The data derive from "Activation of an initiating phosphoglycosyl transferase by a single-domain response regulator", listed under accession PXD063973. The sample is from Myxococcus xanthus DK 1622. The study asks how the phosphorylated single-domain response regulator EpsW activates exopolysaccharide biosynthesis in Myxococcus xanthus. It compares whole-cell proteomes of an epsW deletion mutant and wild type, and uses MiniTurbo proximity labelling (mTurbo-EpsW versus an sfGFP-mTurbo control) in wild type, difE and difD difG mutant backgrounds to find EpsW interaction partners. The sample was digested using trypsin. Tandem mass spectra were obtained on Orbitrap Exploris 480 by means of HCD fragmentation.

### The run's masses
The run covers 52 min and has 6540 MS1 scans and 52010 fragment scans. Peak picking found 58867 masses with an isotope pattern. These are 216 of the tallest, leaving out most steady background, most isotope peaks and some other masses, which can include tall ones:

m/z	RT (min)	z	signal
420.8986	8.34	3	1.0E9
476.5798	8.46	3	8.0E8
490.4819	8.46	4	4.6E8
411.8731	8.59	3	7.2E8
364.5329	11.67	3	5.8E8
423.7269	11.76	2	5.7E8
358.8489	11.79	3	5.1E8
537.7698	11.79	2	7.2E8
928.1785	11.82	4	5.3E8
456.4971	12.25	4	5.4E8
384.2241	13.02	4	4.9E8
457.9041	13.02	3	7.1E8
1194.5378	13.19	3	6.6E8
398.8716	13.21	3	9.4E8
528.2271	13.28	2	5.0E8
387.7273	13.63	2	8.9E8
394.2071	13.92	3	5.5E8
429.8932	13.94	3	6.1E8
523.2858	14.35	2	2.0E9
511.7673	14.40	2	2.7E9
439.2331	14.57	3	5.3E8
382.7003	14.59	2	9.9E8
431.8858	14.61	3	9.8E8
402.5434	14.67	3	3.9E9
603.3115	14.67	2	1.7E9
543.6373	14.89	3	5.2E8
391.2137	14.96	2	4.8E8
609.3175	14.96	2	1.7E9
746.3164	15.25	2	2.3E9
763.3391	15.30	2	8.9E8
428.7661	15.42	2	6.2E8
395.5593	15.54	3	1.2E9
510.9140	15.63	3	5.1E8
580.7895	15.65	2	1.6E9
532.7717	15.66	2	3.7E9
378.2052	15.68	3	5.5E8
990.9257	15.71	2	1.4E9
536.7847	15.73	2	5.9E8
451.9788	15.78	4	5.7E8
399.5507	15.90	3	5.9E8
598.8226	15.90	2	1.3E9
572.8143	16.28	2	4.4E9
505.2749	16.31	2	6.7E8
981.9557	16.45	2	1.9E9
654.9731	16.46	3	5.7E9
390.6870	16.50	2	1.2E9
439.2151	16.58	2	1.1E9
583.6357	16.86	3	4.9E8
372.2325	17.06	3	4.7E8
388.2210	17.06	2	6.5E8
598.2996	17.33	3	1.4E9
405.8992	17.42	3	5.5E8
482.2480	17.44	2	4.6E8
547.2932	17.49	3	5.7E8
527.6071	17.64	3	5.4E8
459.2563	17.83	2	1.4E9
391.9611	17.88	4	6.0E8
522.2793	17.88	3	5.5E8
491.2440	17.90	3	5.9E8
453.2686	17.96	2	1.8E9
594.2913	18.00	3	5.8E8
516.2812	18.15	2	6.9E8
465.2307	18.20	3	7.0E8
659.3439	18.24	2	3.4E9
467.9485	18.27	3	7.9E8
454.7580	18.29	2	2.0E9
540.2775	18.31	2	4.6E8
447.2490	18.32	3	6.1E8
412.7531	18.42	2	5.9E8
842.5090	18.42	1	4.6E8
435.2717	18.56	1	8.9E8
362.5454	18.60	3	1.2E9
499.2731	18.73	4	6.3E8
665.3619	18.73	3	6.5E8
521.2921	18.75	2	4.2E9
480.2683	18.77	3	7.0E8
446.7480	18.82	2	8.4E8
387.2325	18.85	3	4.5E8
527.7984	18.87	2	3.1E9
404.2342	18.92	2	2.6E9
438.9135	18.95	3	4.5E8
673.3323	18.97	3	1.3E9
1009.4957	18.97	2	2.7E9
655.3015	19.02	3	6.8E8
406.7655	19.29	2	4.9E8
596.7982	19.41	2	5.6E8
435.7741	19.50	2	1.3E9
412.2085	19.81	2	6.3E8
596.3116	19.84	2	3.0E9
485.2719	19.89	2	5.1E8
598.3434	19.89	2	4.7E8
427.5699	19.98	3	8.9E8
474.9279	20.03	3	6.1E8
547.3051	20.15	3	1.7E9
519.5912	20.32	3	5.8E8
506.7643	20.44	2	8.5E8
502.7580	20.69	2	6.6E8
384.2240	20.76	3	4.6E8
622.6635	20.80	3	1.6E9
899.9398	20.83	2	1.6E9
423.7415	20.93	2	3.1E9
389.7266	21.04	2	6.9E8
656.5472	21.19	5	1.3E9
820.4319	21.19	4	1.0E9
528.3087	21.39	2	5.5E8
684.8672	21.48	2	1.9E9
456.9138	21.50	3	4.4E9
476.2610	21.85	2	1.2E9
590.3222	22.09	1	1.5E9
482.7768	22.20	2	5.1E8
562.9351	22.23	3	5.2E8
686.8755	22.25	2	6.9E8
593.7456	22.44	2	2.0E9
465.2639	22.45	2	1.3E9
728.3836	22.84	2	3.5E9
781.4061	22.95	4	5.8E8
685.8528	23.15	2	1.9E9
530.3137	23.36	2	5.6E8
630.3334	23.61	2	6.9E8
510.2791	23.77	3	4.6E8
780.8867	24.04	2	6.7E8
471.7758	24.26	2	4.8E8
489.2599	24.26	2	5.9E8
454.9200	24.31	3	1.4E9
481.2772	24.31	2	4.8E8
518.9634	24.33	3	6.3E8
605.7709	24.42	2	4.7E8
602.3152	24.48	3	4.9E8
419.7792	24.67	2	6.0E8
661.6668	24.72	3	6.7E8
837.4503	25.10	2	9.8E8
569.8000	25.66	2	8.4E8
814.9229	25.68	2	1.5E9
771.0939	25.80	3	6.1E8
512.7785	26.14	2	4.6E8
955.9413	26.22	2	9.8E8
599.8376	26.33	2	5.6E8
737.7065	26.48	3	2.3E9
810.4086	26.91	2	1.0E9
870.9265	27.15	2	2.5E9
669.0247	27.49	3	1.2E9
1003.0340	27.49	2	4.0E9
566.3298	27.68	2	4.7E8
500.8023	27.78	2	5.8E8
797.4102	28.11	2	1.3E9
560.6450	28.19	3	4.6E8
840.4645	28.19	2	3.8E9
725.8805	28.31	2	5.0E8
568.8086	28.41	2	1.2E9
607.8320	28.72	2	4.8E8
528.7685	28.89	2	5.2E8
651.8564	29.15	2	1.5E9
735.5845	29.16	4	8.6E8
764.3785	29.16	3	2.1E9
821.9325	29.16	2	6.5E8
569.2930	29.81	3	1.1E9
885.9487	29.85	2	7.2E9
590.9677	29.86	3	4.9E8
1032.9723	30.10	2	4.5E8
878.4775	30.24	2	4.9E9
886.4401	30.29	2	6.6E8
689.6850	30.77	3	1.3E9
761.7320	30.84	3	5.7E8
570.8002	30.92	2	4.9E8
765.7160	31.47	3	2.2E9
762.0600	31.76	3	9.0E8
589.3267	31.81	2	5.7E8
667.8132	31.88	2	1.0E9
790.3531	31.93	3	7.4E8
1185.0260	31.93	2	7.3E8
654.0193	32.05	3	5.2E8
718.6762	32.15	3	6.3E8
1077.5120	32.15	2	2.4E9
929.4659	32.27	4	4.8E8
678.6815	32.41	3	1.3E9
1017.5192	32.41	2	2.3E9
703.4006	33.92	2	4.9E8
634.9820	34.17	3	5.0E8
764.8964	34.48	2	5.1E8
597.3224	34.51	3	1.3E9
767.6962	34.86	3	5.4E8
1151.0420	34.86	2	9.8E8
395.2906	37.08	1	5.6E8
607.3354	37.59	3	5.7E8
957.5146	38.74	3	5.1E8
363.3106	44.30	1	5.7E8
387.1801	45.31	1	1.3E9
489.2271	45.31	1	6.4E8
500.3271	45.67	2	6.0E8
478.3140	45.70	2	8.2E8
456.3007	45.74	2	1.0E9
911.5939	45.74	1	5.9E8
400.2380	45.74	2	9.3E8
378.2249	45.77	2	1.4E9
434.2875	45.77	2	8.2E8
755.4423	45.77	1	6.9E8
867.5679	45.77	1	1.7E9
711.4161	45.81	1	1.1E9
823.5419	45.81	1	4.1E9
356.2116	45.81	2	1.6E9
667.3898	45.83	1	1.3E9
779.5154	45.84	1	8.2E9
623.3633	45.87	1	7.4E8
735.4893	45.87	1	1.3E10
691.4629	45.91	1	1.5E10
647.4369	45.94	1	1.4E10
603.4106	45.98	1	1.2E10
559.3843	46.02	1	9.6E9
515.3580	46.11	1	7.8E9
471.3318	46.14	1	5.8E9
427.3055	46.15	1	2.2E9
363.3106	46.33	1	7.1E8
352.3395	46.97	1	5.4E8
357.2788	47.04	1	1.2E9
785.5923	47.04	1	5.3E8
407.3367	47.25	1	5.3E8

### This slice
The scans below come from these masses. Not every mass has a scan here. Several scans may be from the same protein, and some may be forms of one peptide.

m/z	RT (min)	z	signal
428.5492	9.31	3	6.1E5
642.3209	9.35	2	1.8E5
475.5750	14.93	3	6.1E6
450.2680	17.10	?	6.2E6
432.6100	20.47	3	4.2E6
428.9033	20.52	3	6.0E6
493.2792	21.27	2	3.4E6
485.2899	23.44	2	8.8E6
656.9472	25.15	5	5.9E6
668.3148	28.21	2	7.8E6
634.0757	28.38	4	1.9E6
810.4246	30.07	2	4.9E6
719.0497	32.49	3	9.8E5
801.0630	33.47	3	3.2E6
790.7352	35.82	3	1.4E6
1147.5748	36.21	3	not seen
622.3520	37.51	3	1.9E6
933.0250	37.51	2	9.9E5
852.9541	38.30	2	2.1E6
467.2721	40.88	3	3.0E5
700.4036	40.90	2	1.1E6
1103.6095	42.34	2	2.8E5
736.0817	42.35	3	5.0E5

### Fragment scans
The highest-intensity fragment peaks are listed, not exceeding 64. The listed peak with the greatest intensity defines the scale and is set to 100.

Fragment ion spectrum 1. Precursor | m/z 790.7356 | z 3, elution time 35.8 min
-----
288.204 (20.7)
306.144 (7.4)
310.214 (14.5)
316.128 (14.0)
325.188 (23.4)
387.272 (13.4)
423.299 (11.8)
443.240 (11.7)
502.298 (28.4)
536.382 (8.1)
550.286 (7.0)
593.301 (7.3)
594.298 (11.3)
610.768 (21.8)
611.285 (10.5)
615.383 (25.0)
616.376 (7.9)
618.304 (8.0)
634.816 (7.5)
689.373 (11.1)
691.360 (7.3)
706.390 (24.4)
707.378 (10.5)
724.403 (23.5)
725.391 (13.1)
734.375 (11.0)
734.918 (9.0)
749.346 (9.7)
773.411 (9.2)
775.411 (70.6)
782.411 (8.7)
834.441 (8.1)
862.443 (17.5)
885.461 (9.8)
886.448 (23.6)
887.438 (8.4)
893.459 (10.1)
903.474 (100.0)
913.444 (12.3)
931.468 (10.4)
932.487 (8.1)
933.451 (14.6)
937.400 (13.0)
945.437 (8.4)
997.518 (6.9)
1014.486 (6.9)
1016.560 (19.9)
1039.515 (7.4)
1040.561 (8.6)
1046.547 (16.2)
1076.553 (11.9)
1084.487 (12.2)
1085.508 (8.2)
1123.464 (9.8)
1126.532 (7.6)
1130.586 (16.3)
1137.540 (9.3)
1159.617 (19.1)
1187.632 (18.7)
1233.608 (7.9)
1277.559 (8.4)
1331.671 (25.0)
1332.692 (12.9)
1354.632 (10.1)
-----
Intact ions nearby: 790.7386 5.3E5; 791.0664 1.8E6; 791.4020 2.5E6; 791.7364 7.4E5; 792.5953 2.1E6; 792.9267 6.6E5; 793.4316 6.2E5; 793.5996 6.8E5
Best match: QAPLNSIWEGSGNIQC[Carbamidomethyl]LDVLR, secure
Labelled peaks:
* 288.204 = y_2
* 316.128 = int(WE)
* 325.188 = int(PLN)
* 387.272 = y_3
* 443.240 = y_7-18^2+
* 502.298 = y_4
* 593.301 = b_6-18
* 594.298 = b_6-17
* 615.383 = y_5
* 706.390 = b_7-18
* 707.378 = b_7-17
* 724.403 = b_7
* 775.411 = y_6
* 885.461 = y_7-18
* 886.448 = y_7-17
* 893.459 = b_8-17
* 903.474 = y_7
* 1016.560 = y_8
* 1039.515 = b_9
* 1130.586 = y_9
* 1187.632 = y_10
* 1331.671 = y_12
* 1354.632 = b_13
Probable second peptide in the scan: IPVIILSSLASPEDK (2+), giving b_3 310.214, b_4 423.299, b_5 536.382, y_9 933.451, y_11 1159.617

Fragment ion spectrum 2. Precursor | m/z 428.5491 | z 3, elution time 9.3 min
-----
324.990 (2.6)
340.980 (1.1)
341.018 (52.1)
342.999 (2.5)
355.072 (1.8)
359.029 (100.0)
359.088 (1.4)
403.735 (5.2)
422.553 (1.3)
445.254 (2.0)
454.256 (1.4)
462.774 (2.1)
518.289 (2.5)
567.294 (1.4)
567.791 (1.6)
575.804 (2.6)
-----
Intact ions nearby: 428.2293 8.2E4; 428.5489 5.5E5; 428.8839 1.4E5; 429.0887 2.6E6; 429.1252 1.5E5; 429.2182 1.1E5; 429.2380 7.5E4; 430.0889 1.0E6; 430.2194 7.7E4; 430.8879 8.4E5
Best match: RPRPALDTQDD, probable
Labelled peaks:
* 403.735 = b_7^2+
* 422.553 = prec-18^3+
* 445.254 = b_8-18^2+
* 454.256 = b_8^2+
* 518.289 = b_9^2+
* 567.294 = b_10-17^2+
* 567.791 = b_10-17^2+ isotope
* 575.804 = b_10^2+

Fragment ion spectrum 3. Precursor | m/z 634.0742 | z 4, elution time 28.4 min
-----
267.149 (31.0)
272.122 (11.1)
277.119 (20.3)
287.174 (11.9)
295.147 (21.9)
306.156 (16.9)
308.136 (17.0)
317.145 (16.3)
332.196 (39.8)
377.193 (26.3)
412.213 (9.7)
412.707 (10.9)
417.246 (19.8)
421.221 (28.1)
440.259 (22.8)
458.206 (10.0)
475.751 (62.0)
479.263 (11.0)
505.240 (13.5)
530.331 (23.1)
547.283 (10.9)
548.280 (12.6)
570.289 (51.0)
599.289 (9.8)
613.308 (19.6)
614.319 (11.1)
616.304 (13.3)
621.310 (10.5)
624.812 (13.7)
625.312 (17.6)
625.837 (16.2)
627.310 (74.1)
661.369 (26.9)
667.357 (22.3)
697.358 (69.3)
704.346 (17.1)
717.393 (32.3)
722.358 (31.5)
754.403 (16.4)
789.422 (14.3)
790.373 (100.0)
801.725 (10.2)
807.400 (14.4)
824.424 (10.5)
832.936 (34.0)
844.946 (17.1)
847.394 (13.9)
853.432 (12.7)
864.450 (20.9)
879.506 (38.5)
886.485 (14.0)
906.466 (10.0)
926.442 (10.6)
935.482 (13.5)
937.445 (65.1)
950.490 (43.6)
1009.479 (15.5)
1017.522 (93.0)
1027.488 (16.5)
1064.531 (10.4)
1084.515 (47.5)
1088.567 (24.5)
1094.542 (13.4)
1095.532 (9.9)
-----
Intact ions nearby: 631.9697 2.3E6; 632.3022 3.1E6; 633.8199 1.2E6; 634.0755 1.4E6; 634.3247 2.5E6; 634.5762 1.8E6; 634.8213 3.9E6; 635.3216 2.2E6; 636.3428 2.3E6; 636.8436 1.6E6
Best match: LGGAHGQTFGTLPAHAPMQMLIER, secure
Labelled peaks:
* 306.156 = int(PAH)
* 377.193 = int(PAHA)
* 417.246 = y_3
* 505.240 = b_11-18^2+
* 530.331 = y_4
* 613.308 = y_10^2+
* 621.310 = b_7
* 661.369 = y_5
* 697.358 = y_12^2+
* 704.346 = b_8-18
* 722.358 = b_8
* 789.422 = y_6
* 807.400 = b_17^2+
* 824.424 = y_15-17^2+
* 832.936 = y_15^2+
* 906.466 = y_16^2+
* 926.442 = b_10
* 1009.479 = b_11-18
* 1017.522 = y_8
* 1027.488 = b_11
* 1088.567 = y_9

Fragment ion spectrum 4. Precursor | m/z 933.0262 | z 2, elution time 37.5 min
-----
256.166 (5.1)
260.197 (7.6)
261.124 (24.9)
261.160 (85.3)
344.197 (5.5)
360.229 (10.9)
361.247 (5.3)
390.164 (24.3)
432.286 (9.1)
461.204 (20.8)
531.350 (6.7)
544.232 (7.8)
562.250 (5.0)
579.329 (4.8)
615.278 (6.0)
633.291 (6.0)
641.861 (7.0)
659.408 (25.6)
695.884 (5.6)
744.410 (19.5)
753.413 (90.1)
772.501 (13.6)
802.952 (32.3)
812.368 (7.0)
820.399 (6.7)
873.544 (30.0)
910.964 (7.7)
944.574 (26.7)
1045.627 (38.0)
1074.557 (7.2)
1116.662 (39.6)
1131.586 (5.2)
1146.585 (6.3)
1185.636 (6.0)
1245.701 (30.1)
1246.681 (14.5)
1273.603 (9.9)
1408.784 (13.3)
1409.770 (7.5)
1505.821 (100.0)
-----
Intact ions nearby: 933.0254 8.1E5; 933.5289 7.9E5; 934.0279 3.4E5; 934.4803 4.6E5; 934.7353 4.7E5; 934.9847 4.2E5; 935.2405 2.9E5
Best match: IFVPYEATATLGAVATLK, secure
Labelled peaks:
* 260.197 = y_2
* 261.124 = int(PY)
* 261.160 = b_2
* 344.197 = int(FVP)
* 360.229 = b_3
* 361.247 = y_3
* 390.164 = int(PYE)
* 432.286 = y_4
* 461.204 = int(PYEA)
* 531.350 = y_5
* 562.250 = int(PYEAT)
* 633.291 = int(PYEATA)
* 659.408 = y_7
* 695.884 = y_14-18^2+
* 744.410 = y_15-18^2+
* 753.413 = y_15^2+
* 772.501 = y_8
* 802.952 = y_16^2+
* 873.544 = y_9
* 944.574 = y_10
* 1045.627 = y_11
* 1116.662 = y_12
* 1245.701 = y_13
* 1408.784 = y_14
* 1505.821 = y_15

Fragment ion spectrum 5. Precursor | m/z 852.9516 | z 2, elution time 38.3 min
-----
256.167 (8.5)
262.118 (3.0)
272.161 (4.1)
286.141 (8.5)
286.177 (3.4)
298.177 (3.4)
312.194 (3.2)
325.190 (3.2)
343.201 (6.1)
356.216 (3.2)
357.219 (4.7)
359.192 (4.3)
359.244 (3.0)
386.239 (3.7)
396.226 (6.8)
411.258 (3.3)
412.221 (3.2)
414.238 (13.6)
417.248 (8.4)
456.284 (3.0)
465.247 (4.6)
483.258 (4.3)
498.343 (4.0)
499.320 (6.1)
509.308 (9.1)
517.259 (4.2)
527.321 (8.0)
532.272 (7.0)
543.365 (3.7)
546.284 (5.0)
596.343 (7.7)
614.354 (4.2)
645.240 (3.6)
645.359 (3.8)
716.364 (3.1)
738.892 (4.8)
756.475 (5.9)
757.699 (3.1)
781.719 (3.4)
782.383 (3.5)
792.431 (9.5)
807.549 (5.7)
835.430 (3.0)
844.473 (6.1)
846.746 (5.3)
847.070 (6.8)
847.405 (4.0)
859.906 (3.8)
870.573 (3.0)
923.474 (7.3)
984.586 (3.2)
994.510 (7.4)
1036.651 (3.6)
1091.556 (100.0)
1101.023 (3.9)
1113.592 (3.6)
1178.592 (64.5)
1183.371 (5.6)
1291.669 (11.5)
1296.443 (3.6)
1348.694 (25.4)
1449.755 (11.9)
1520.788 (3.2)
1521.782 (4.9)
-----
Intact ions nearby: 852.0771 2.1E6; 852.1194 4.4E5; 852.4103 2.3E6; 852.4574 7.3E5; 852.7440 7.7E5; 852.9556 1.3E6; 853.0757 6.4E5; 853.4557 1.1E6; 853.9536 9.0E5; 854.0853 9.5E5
Best match: ALATGLSPAMFIDLER, secure
Labelled peaks:
* 256.167 = b_3
* 272.161 = int(TGL)
* 286.177 = int(LAT)
* 298.177 = int(LSP)
* 343.201 = int(LATG)
* 357.219 = b_4
* 359.192 = int(TGLS)
* 386.239 = a_5
* 396.226 = b_5-18
* 414.238 = b_5
* 417.248 = y_3
* 509.308 = b_6-18
* 527.321 = b_6
* 532.272 = y_4
* 546.284 = y_9^2+
* 596.343 = b_7-18
* 614.354 = b_7
* 645.359 = y_5
* 716.364 = y_13-18^2+
* 792.431 = y_6
* 923.474 = y_7
* 994.510 = y_8
* 1091.556 = y_9
* 1178.592 = y_10
* 1291.669 = y_11
* 1348.694 = y_12
* 1449.755 = y_13
* 1520.788 = y_14
* 1521.782 = y_14 isotope

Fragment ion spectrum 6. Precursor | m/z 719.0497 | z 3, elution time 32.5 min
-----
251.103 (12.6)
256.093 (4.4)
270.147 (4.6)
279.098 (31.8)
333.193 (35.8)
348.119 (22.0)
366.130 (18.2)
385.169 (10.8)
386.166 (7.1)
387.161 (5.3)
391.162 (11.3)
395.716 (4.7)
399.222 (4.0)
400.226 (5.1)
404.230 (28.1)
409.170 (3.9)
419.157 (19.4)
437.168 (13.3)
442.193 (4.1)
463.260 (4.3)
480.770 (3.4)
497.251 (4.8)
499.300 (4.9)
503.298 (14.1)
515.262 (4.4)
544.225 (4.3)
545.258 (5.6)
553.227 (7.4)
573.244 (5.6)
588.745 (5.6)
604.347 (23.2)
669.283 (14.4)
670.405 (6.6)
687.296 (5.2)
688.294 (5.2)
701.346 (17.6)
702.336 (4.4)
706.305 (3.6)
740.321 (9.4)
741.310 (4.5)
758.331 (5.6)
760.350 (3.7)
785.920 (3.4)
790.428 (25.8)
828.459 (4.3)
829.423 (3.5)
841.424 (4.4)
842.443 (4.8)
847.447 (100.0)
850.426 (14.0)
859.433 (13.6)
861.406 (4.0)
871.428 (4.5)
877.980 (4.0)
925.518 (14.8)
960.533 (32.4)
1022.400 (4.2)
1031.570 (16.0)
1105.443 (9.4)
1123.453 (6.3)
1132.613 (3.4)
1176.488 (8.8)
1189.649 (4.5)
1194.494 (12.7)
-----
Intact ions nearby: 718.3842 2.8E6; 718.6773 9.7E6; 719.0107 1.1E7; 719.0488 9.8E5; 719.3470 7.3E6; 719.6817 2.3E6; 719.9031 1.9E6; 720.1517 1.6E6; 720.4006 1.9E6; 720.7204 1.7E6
Best match: unidentified
A peptide near this m/z would explain some peaks: YDSAPATDGSGTALGWTVAWK (3+), giving b_2 279.098, y_2 333.193, b_3 366.130, y_3 404.230, b_4 437.168, y_4 503.298, y_5 604.347, b_7 706.305, y_6 790.428, y_7 847.447, y_8 960.533, b_11 1022.400, y_9 1031.570, b_12 1123.453, y_10 1132.613, b_13 1194.494

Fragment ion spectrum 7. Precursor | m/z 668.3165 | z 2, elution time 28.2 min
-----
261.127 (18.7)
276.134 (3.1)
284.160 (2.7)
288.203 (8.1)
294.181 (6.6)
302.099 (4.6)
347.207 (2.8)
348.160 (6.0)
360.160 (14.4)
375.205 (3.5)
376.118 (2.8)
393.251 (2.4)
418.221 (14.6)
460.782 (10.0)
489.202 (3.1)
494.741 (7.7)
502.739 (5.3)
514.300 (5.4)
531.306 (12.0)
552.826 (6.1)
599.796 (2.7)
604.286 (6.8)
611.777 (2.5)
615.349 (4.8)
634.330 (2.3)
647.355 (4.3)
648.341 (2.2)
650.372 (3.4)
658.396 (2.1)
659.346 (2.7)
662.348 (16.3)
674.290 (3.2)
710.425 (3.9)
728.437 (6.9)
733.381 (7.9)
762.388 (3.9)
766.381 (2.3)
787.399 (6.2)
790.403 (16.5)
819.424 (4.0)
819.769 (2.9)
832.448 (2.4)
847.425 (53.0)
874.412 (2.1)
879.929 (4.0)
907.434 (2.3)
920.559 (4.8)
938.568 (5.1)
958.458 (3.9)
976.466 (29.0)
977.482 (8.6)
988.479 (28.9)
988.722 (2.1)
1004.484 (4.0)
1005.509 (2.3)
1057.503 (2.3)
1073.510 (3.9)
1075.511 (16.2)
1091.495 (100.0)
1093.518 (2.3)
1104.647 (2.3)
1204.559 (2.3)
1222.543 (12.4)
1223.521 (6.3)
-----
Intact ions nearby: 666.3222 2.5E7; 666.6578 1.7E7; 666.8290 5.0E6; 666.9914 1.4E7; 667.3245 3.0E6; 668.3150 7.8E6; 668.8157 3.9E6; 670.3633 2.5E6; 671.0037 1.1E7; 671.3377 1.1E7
Best match: LMDEGGAMLWGR, probable
Labelled peaks:
* 302.099 = int(DEG)
* 360.160 = b_3
* 376.118 = int(MDE)
* 418.221 = y_3
* 489.202 = b_4
* 531.306 = y_4
* 611.777 = y_11^2+
* 662.348 = y_5
* 674.290 = b_7
* 733.381 = y_6
* 790.403 = y_7
* 847.425 = y_8
* 958.458 = y_9-18
* 976.466 = y_9
* 1091.495 = y_10
* 1222.543 = y_11
Probable second peptide in the scan: M[Oxidation]LSPEDMVELR (2+), giving b_2 261.127, y_2 288.203, b_3 348.160, y_5 647.355, y_6 762.388, y_8 988.479, y_9 1075.511

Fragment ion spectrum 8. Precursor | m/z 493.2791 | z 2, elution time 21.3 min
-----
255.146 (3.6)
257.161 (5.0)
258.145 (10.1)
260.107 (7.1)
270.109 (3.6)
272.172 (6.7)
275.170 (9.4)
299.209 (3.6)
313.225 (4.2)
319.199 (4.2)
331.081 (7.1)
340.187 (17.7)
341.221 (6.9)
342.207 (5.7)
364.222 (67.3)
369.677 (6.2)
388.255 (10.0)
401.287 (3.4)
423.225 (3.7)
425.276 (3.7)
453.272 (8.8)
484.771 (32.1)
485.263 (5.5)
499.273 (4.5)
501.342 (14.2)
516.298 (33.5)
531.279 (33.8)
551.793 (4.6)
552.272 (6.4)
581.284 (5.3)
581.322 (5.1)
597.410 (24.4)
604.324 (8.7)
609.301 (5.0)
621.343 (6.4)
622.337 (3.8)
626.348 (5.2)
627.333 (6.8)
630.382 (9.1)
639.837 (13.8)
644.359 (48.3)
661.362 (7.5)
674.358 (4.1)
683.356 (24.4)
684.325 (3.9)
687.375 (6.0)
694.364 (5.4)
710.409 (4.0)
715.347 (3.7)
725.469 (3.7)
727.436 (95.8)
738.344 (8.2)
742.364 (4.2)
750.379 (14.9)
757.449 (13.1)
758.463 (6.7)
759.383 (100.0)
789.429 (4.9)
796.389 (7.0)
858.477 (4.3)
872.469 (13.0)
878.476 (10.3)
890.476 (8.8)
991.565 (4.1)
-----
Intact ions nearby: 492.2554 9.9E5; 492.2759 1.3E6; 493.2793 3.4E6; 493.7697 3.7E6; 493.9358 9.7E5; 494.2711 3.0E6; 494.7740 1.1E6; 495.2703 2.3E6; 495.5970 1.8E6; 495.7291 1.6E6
Best match: LIDQPLMR, secure
Labelled peaks:
* 342.207 = b_3
* 484.771 = prec-17^2+
* 499.273 = y_4-17
* 516.298 = y_4
* 627.333 = y_5-17
* 644.359 = y_5
* 742.364 = y_6-17
* 759.383 = y_6
* 872.469 = y_7
Probable second peptide in the scan: QMPELLQK (2+), giving b_2 260.107, y_2 275.170, y_3 388.255, y_4 501.342, y_5 630.382, y_6 727.436, y_7 858.477

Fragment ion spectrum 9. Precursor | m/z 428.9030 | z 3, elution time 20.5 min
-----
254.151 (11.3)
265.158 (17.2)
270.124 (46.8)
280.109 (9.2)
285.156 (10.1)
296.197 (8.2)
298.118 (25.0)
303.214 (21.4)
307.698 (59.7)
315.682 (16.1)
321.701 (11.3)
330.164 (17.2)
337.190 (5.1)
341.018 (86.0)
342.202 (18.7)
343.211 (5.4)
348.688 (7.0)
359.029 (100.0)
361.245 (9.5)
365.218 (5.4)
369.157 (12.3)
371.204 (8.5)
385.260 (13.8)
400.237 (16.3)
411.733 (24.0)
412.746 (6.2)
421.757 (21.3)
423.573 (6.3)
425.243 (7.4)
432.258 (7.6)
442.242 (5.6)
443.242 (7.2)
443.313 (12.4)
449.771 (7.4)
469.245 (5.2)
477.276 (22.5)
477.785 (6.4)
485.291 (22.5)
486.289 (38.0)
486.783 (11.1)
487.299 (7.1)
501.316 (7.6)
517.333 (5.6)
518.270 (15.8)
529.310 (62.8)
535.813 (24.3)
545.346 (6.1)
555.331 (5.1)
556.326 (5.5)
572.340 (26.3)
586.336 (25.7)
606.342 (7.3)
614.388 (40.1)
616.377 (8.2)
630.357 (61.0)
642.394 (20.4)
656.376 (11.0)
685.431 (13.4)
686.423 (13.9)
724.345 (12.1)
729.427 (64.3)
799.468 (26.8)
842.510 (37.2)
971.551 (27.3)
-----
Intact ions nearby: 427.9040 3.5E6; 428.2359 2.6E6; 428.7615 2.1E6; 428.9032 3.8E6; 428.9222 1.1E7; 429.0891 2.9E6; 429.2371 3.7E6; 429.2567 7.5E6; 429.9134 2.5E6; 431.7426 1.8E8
Best match: EWAVNLEAKPK, probable
Labelled peaks:
* 298.118 = b_2-18
* 369.157 = b_3-18
* 400.237 = y_7^2+
* 449.771 = y_8^2+
* 485.291 = y_9^2+
* 572.340 = y_5
* 685.431 = y_6
* 799.468 = y_7
Probable second peptide in the scan: LTVEIVTPEKR (3+), giving y_2 303.214, y_3 432.258, y_4 529.310, y_5 630.357, y_6 729.427, y_7 842.510, y_8 971.551

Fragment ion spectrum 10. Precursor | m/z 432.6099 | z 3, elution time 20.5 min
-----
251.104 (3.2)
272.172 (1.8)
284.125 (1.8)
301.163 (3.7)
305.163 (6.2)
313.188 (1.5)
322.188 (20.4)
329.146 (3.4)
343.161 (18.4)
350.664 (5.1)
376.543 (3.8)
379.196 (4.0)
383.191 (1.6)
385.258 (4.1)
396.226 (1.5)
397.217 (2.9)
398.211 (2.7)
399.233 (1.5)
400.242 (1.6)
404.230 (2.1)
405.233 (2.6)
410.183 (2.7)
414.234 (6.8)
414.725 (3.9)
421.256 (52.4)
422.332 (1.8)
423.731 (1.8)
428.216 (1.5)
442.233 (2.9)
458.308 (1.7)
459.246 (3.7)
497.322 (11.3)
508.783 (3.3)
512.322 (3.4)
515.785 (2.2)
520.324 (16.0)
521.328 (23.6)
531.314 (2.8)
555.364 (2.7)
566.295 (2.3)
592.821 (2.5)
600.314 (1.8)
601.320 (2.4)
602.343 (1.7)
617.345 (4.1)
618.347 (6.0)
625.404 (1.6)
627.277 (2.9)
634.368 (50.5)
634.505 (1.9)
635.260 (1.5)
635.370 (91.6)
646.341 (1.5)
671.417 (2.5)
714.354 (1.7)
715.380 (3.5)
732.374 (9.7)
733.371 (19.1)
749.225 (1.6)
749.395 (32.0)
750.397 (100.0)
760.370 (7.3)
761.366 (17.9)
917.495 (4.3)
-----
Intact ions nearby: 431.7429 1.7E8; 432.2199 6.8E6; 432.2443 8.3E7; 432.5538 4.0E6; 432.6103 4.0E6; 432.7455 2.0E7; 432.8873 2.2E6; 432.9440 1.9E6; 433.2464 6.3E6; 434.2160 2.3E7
Best match: RLELLSAKPLR, probable
Labelled peaks:
* 385.258 = y_3
* 399.233 = b_3
* 512.322 = b_4
* 625.404 = b_5
* 671.417 = y_6
Probable second peptide in the scan: LDNVVFR (2+), giving y_2 322.188, b_3 343.161, y_3 421.256, b_4 442.233, y_4 520.324, y_5 634.368, y_6 749.395

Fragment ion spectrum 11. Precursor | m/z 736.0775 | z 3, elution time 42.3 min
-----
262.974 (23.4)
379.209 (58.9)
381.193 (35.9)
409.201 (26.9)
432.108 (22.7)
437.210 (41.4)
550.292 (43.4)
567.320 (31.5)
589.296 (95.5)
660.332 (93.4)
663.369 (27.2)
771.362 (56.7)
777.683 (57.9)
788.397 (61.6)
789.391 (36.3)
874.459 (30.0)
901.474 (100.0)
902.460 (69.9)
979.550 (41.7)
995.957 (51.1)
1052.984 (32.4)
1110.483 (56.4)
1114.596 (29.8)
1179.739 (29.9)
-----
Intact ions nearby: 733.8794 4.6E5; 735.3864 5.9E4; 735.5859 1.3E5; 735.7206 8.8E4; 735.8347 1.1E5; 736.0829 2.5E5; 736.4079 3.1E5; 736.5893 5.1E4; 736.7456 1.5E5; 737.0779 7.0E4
Best match: QPDILILEGLNVLQAGAQEGK, probable
Labelled peaks:
* 437.210 = b_4-17
* 550.292 = b_5-17
* 567.320 = b_5
* 589.296 = y_6
* 660.332 = y_7
* 663.369 = b_6-17
* 771.362 = y_8-17
* 788.397 = y_8
* 901.474 = y_9
* 979.550 = b_9
* 1114.596 = y_11

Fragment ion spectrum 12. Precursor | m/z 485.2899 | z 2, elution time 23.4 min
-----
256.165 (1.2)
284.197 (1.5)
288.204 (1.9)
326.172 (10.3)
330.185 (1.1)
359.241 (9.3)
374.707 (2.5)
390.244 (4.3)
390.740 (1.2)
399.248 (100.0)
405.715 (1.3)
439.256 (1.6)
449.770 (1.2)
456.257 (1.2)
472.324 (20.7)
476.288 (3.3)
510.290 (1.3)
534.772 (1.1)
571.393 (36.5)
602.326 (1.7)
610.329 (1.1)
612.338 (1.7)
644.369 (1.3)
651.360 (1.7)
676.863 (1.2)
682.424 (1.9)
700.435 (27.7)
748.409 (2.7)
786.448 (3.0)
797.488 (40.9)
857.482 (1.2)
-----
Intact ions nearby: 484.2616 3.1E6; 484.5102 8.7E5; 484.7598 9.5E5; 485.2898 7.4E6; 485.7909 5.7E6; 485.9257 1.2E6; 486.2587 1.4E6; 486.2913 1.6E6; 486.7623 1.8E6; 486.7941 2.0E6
Best match: ATPEVLALR, secure
Labelled peaks:
* 284.197 = int(VLA)
* 288.204 = y_2
* 326.172 = int(PEV)
* 359.241 = y_3
* 390.244 = y_7-18^2+
* 399.248 = y_7^2+
* 439.256 = int(PEVL)
* 449.770 = y_8^2+
* 472.324 = y_4
* 476.288 = prec-18^2+
* 510.290 = int(PEVLA)
* 571.393 = y_5
* 682.424 = y_6-18
* 700.435 = y_6
* 797.488 = y_7

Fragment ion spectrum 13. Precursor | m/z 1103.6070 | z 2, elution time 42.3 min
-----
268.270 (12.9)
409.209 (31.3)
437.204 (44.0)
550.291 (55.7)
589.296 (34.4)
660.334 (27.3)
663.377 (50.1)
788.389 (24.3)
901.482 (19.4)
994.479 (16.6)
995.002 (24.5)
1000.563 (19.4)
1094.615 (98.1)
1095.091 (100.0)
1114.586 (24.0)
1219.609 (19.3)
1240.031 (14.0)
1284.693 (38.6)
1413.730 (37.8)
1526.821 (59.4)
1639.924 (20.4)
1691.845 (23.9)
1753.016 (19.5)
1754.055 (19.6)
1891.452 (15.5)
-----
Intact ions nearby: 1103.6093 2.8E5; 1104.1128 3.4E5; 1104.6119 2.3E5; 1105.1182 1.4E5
The same neutral mass as scan 11, at another charge and at about the same time. Shared peaks include scan 11's y_6, y_7, y_8, y_9 and y_11.
Best match: QPDILILEGLNVLQAGAQEGK, secure
Labelled peaks:
* 437.204 = b_4-17
* 550.291 = b_5-17
* 589.296 = y_6
* 660.334 = y_7
* 663.377 = b_6-17
* 788.389 = y_8
* 901.482 = y_9
* 1094.615 = prec-18^2+
* 1095.091 = prec-17^2+
* 1114.586 = y_11
* 1284.693 = y_13
* 1413.730 = y_14
* 1526.821 = y_15
* 1639.924 = y_16
* 1753.016 = y_17

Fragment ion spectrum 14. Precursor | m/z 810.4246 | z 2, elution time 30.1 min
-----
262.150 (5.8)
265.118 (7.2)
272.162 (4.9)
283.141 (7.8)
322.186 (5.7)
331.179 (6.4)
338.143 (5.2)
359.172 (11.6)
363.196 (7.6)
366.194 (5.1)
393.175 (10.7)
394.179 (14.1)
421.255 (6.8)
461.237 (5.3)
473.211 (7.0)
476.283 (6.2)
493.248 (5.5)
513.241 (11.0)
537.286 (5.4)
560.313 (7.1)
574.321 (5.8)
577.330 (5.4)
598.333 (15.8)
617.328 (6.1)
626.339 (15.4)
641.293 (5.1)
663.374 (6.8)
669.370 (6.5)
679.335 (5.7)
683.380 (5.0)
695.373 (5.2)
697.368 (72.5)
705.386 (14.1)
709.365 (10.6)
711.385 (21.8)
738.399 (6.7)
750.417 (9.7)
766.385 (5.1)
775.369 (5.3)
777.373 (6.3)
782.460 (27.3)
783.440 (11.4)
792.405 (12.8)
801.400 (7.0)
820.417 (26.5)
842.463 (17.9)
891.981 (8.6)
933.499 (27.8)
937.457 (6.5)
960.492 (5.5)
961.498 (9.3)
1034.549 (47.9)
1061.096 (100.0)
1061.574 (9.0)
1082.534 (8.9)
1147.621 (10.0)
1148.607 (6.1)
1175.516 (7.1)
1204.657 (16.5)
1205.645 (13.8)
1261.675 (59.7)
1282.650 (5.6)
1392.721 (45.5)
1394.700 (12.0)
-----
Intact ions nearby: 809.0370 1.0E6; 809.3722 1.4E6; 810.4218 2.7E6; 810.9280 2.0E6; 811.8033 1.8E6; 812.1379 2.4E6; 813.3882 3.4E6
Best match: NIMGGLTLDQTLTSR, secure
Labelled peaks:
* 262.150 = y_2
* 272.162 = int(GLT)
* 331.179 = a_3
* 359.172 = b_3
* 363.196 = y_3
* 473.211 = b_5
* 476.283 = y_4
* 560.313 = y_5-17
* 574.321 = y_10^2+
* 577.330 = y_5
* 705.386 = y_6
* 820.417 = y_7
* 933.499 = y_8
* 1034.549 = y_9
* 1147.621 = y_10
* 1204.657 = y_11
* 1261.675 = y_12
* 1392.721 = y_13

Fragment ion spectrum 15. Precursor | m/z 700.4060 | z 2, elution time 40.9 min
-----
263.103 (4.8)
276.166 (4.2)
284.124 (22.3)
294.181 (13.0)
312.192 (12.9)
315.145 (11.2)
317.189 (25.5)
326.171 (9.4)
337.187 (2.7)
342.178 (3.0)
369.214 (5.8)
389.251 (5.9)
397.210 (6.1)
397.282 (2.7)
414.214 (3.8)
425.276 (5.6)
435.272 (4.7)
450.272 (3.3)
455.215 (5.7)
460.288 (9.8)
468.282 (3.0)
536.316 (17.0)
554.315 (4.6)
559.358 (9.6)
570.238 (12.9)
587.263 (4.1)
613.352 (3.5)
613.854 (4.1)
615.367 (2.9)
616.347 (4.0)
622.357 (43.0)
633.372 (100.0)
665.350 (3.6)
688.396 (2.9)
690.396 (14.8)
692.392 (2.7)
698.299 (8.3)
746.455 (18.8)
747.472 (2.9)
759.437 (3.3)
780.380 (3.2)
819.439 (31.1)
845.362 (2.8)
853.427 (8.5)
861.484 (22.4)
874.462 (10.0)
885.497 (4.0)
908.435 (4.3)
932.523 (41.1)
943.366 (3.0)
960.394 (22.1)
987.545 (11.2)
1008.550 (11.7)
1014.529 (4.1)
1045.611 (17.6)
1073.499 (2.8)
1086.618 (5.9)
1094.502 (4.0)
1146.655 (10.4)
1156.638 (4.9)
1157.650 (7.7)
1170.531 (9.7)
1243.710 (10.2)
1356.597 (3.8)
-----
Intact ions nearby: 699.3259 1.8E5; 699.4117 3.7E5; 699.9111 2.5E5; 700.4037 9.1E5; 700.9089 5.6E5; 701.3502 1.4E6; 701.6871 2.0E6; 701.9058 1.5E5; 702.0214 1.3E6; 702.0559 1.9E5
Best match: GVPTILEMVALTR, probable
Labelled peaks:
* 276.166 = y_2
* 294.181 = int(PTI-18)
* 312.192 = int(PTI)
* 337.187 = b_4-18
* 389.251 = y_3
* 425.276 = int(PTIL)
* 450.272 = b_5-18
* 460.288 = y_4
* 468.282 = b_5
* 554.315 = int(PTILE)
* 559.358 = y_5
* 613.352 = y_11-18^2+
* 613.854 = y_11-18^2+ isotope
* 622.357 = y_11^2+
* 690.396 = y_6
* 692.392 = b_7-18
* 819.439 = y_7
* 932.523 = y_8
* 1045.611 = y_9
* 1146.655 = y_10
* 1243.710 = y_11
Probable second peptide in the scan: DAPLPLDEDQFDIPTFLR (3+), giving b_3 284.124, b_4 397.210, y_3 435.272, y_4 536.316, y_5 633.372, y_6 746.455, y_7 861.484, y_8 1008.550, b_10 1094.502, b_12 1356.597

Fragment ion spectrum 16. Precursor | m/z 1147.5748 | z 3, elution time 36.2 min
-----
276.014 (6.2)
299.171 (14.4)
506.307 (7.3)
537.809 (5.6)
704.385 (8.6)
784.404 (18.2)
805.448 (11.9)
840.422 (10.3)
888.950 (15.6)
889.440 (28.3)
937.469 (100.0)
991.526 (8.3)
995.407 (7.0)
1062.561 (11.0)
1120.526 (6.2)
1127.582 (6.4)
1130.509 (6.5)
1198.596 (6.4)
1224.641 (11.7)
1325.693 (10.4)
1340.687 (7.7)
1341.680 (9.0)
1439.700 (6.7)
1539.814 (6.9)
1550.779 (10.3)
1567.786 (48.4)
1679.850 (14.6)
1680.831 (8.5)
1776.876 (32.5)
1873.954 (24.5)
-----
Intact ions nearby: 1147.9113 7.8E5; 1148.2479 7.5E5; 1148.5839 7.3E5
Best match: NAIAAGFLTHEVTNQPPPLEYDAWTTDTVLR, probable
Labelled peaks:
* 299.171 = b_3
* 704.385 = y_6
* 784.404 = b_15^2+
* 805.448 = y_7
* 840.422 = y_14^2+
* 888.950 = y_15^2+
* 937.469 = y_16^2+
* 991.526 = y_8
* 1062.561 = y_9
* 1224.641 = b_12
* 1325.693 = b_13
* 1439.700 = b_14
* 1550.779 = b_15-17
* 1567.786 = b_15
* 1679.850 = y_14
* 1776.876 = y_15
* 1873.954 = y_16

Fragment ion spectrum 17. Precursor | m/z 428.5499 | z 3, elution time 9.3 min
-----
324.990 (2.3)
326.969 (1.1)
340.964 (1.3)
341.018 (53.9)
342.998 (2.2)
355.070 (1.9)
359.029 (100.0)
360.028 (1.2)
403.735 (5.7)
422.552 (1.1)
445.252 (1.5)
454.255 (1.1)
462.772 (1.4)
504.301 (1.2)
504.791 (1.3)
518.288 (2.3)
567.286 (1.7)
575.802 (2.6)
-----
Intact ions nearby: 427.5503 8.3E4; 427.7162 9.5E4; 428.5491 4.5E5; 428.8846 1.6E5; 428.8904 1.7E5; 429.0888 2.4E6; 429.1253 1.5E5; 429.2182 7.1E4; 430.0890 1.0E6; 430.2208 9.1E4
Same precursor as scan 2 and at about the same time. Recurring here: scan 2's b_7^2+, b_8^2+, b_9^2+ and b_10^2+.
Best match: RPRPALDTQDD, probable
Labelled peaks:
* 403.735 = b_7^2+
* 422.552 = prec-18^3+
* 445.252 = b_8-18^2+
* 454.255 = b_8^2+
* 518.288 = b_9^2+
* 567.286 = b_10-17^2+
* 575.802 = b_10^2+

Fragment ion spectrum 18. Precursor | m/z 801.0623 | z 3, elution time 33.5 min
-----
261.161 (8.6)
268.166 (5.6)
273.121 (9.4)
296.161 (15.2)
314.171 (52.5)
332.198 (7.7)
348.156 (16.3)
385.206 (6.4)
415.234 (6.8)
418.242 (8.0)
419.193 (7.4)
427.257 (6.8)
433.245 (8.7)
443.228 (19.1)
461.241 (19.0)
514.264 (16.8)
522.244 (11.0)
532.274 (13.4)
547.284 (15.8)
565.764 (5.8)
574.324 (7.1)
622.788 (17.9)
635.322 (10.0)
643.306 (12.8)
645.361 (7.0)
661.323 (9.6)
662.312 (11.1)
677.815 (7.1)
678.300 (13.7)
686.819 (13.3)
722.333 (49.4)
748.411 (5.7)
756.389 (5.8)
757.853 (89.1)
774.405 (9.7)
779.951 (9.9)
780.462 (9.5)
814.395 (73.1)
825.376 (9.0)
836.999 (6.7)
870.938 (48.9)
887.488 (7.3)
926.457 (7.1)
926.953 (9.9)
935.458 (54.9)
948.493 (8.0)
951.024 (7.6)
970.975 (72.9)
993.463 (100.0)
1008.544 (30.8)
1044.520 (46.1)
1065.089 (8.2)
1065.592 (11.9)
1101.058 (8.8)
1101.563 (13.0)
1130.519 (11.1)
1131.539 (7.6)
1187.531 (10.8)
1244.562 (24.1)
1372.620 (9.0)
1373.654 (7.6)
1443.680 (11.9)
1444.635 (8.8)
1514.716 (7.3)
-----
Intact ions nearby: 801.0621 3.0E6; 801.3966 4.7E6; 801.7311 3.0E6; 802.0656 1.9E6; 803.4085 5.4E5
Best match: EALFAELLAAQGGHPAYDEATAR, secure
Labelled peaks:
* 261.161 = int(LF)
* 296.161 = b_3-18
* 314.171 = b_3
* 332.198 = int(ALF)
* 348.156 = int(FAE)
* 418.242 = y_4
* 427.257 = int(AELL)
* 433.245 = a_4
* 443.228 = b_4-18
* 461.241 = b_4
* 514.264 = b_5-18
* 532.274 = b_5
* 547.284 = y_5
* 565.764 = y_10^2+
* 622.788 = y_12^2+
* 643.306 = b_6-18
* 661.323 = b_6
* 662.312 = y_6
* 677.815 = y_13-18^2+
* 678.300 = y_13-17^2+
* 686.819 = y_13^2+
* 722.333 = y_14^2+
* 756.389 = b_7-18
* 757.853 = y_15^2+
* 774.405 = b_7
* 814.395 = y_16^2+
* 825.376 = y_7
* 870.938 = y_17^2+
* 887.488 = b_8
* 926.457 = y_18-18^2+
* 926.953 = y_18-17^2+
* 935.458 = y_18^2+
* 970.975 = y_19^2+
* 993.463 = y_9
* 1044.520 = y_20^2+
* 1101.058 = y_21^2+
* 1101.563 = y_21^2+ isotope
* 1130.519 = y_10
* 1187.531 = y_11
* 1244.562 = y_12
* 1372.620 = y_13
* 1443.680 = y_14
* 1514.716 = y_15

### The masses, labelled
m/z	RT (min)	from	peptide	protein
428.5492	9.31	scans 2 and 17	RPRPALDTQDD	Protein QmcA (Q1D5A9)
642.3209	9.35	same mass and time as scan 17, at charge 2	RPRPALDTQDD	Protein QmcA (Q1D5A9)
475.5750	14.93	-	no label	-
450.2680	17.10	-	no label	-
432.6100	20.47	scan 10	RLELLSAKPLR	RibD domain protein (Q1DBF7)
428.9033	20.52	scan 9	EWAVNLEAKPK	RibD domain protein (Q1DBF7)
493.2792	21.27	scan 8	LIDQPLMR	Acyl-CoA dehydrogenase (Q1CVZ9)
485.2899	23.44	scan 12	ATPEVLALR	Protein QmcA (Q1D5A9)
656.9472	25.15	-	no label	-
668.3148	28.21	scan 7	LMDEGGAMLWGR	RibD domain protein (Q1DBF7)
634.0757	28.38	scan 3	LGGAHGQTFGTLPAHAPMQMLIER	Acyl-CoA dehydrogenase (Q1CVZ9)
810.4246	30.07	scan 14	NIMGGLTLDQTLTSR	Protein QmcA (Q1D5A9)
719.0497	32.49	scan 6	no label	-
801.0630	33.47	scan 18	EALFAELLAAQGGHPAYDEATAR	Acyl-CoA dehydrogenase (Q1CVZ9)
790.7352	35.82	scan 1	QAPLNSIWEGSGNIQC[Carbamidomethyl]LDVLR	Acyl-CoA dehydrogenase (Q1CVZ9)
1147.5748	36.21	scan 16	NAIAAGFLTHEVTNQPPPLEYDAWTTDTVLR	Acyl-CoA dehydrogenase (Q1CVZ9)
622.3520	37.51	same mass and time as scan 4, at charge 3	IFVPYEATATLGAVATLK	Protein QmcA (Q1D5A9)
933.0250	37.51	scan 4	IFVPYEATATLGAVATLK	Protein QmcA (Q1D5A9)
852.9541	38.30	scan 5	ALATGLSPAMFIDLER	coaA
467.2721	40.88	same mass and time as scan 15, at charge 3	GVPTILEMVALTR	Acyl-CoA dehydrogenase (Q1CVZ9)
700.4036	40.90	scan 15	GVPTILEMVALTR	Acyl-CoA dehydrogenase (Q1CVZ9)
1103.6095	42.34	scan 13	QPDILILEGLNVLQAGAQEGK	coaA
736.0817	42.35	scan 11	QPDILILEGLNVLQAGAQEGK	coaA

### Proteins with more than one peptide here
- Scans 1, 3, 8, 15, 16 and 18: 6 peptides of Acyl-CoA dehydrogenase (MXAN_7311, Q1CVZ9). These scans cover residues 5-35, 297-309, 341-348, 428-448, 458-480 and 528-551 of its 558 residues.
- Scans 2, 4, 12, 14 and 17: 4 peptides of Protein QmcA (MXAN_3984, Q1D5A9). These scans cover residues 133-147, 267-275, 290-307 and 358-368 of its 368 residues.
- Scans 5, 11 and 13: 2 peptides of Pantothenate kinase (coaA, Q1D9X8). These scans cover residues 2-17 and 192-212 of its 317 residues.
- Scans 7, 9 and 10: 3 peptides of RibD domain protein (MXAN_1766, Q1DBF7). These scans cover residues 34-45, 71-81 and 163-173 of its 185 residues.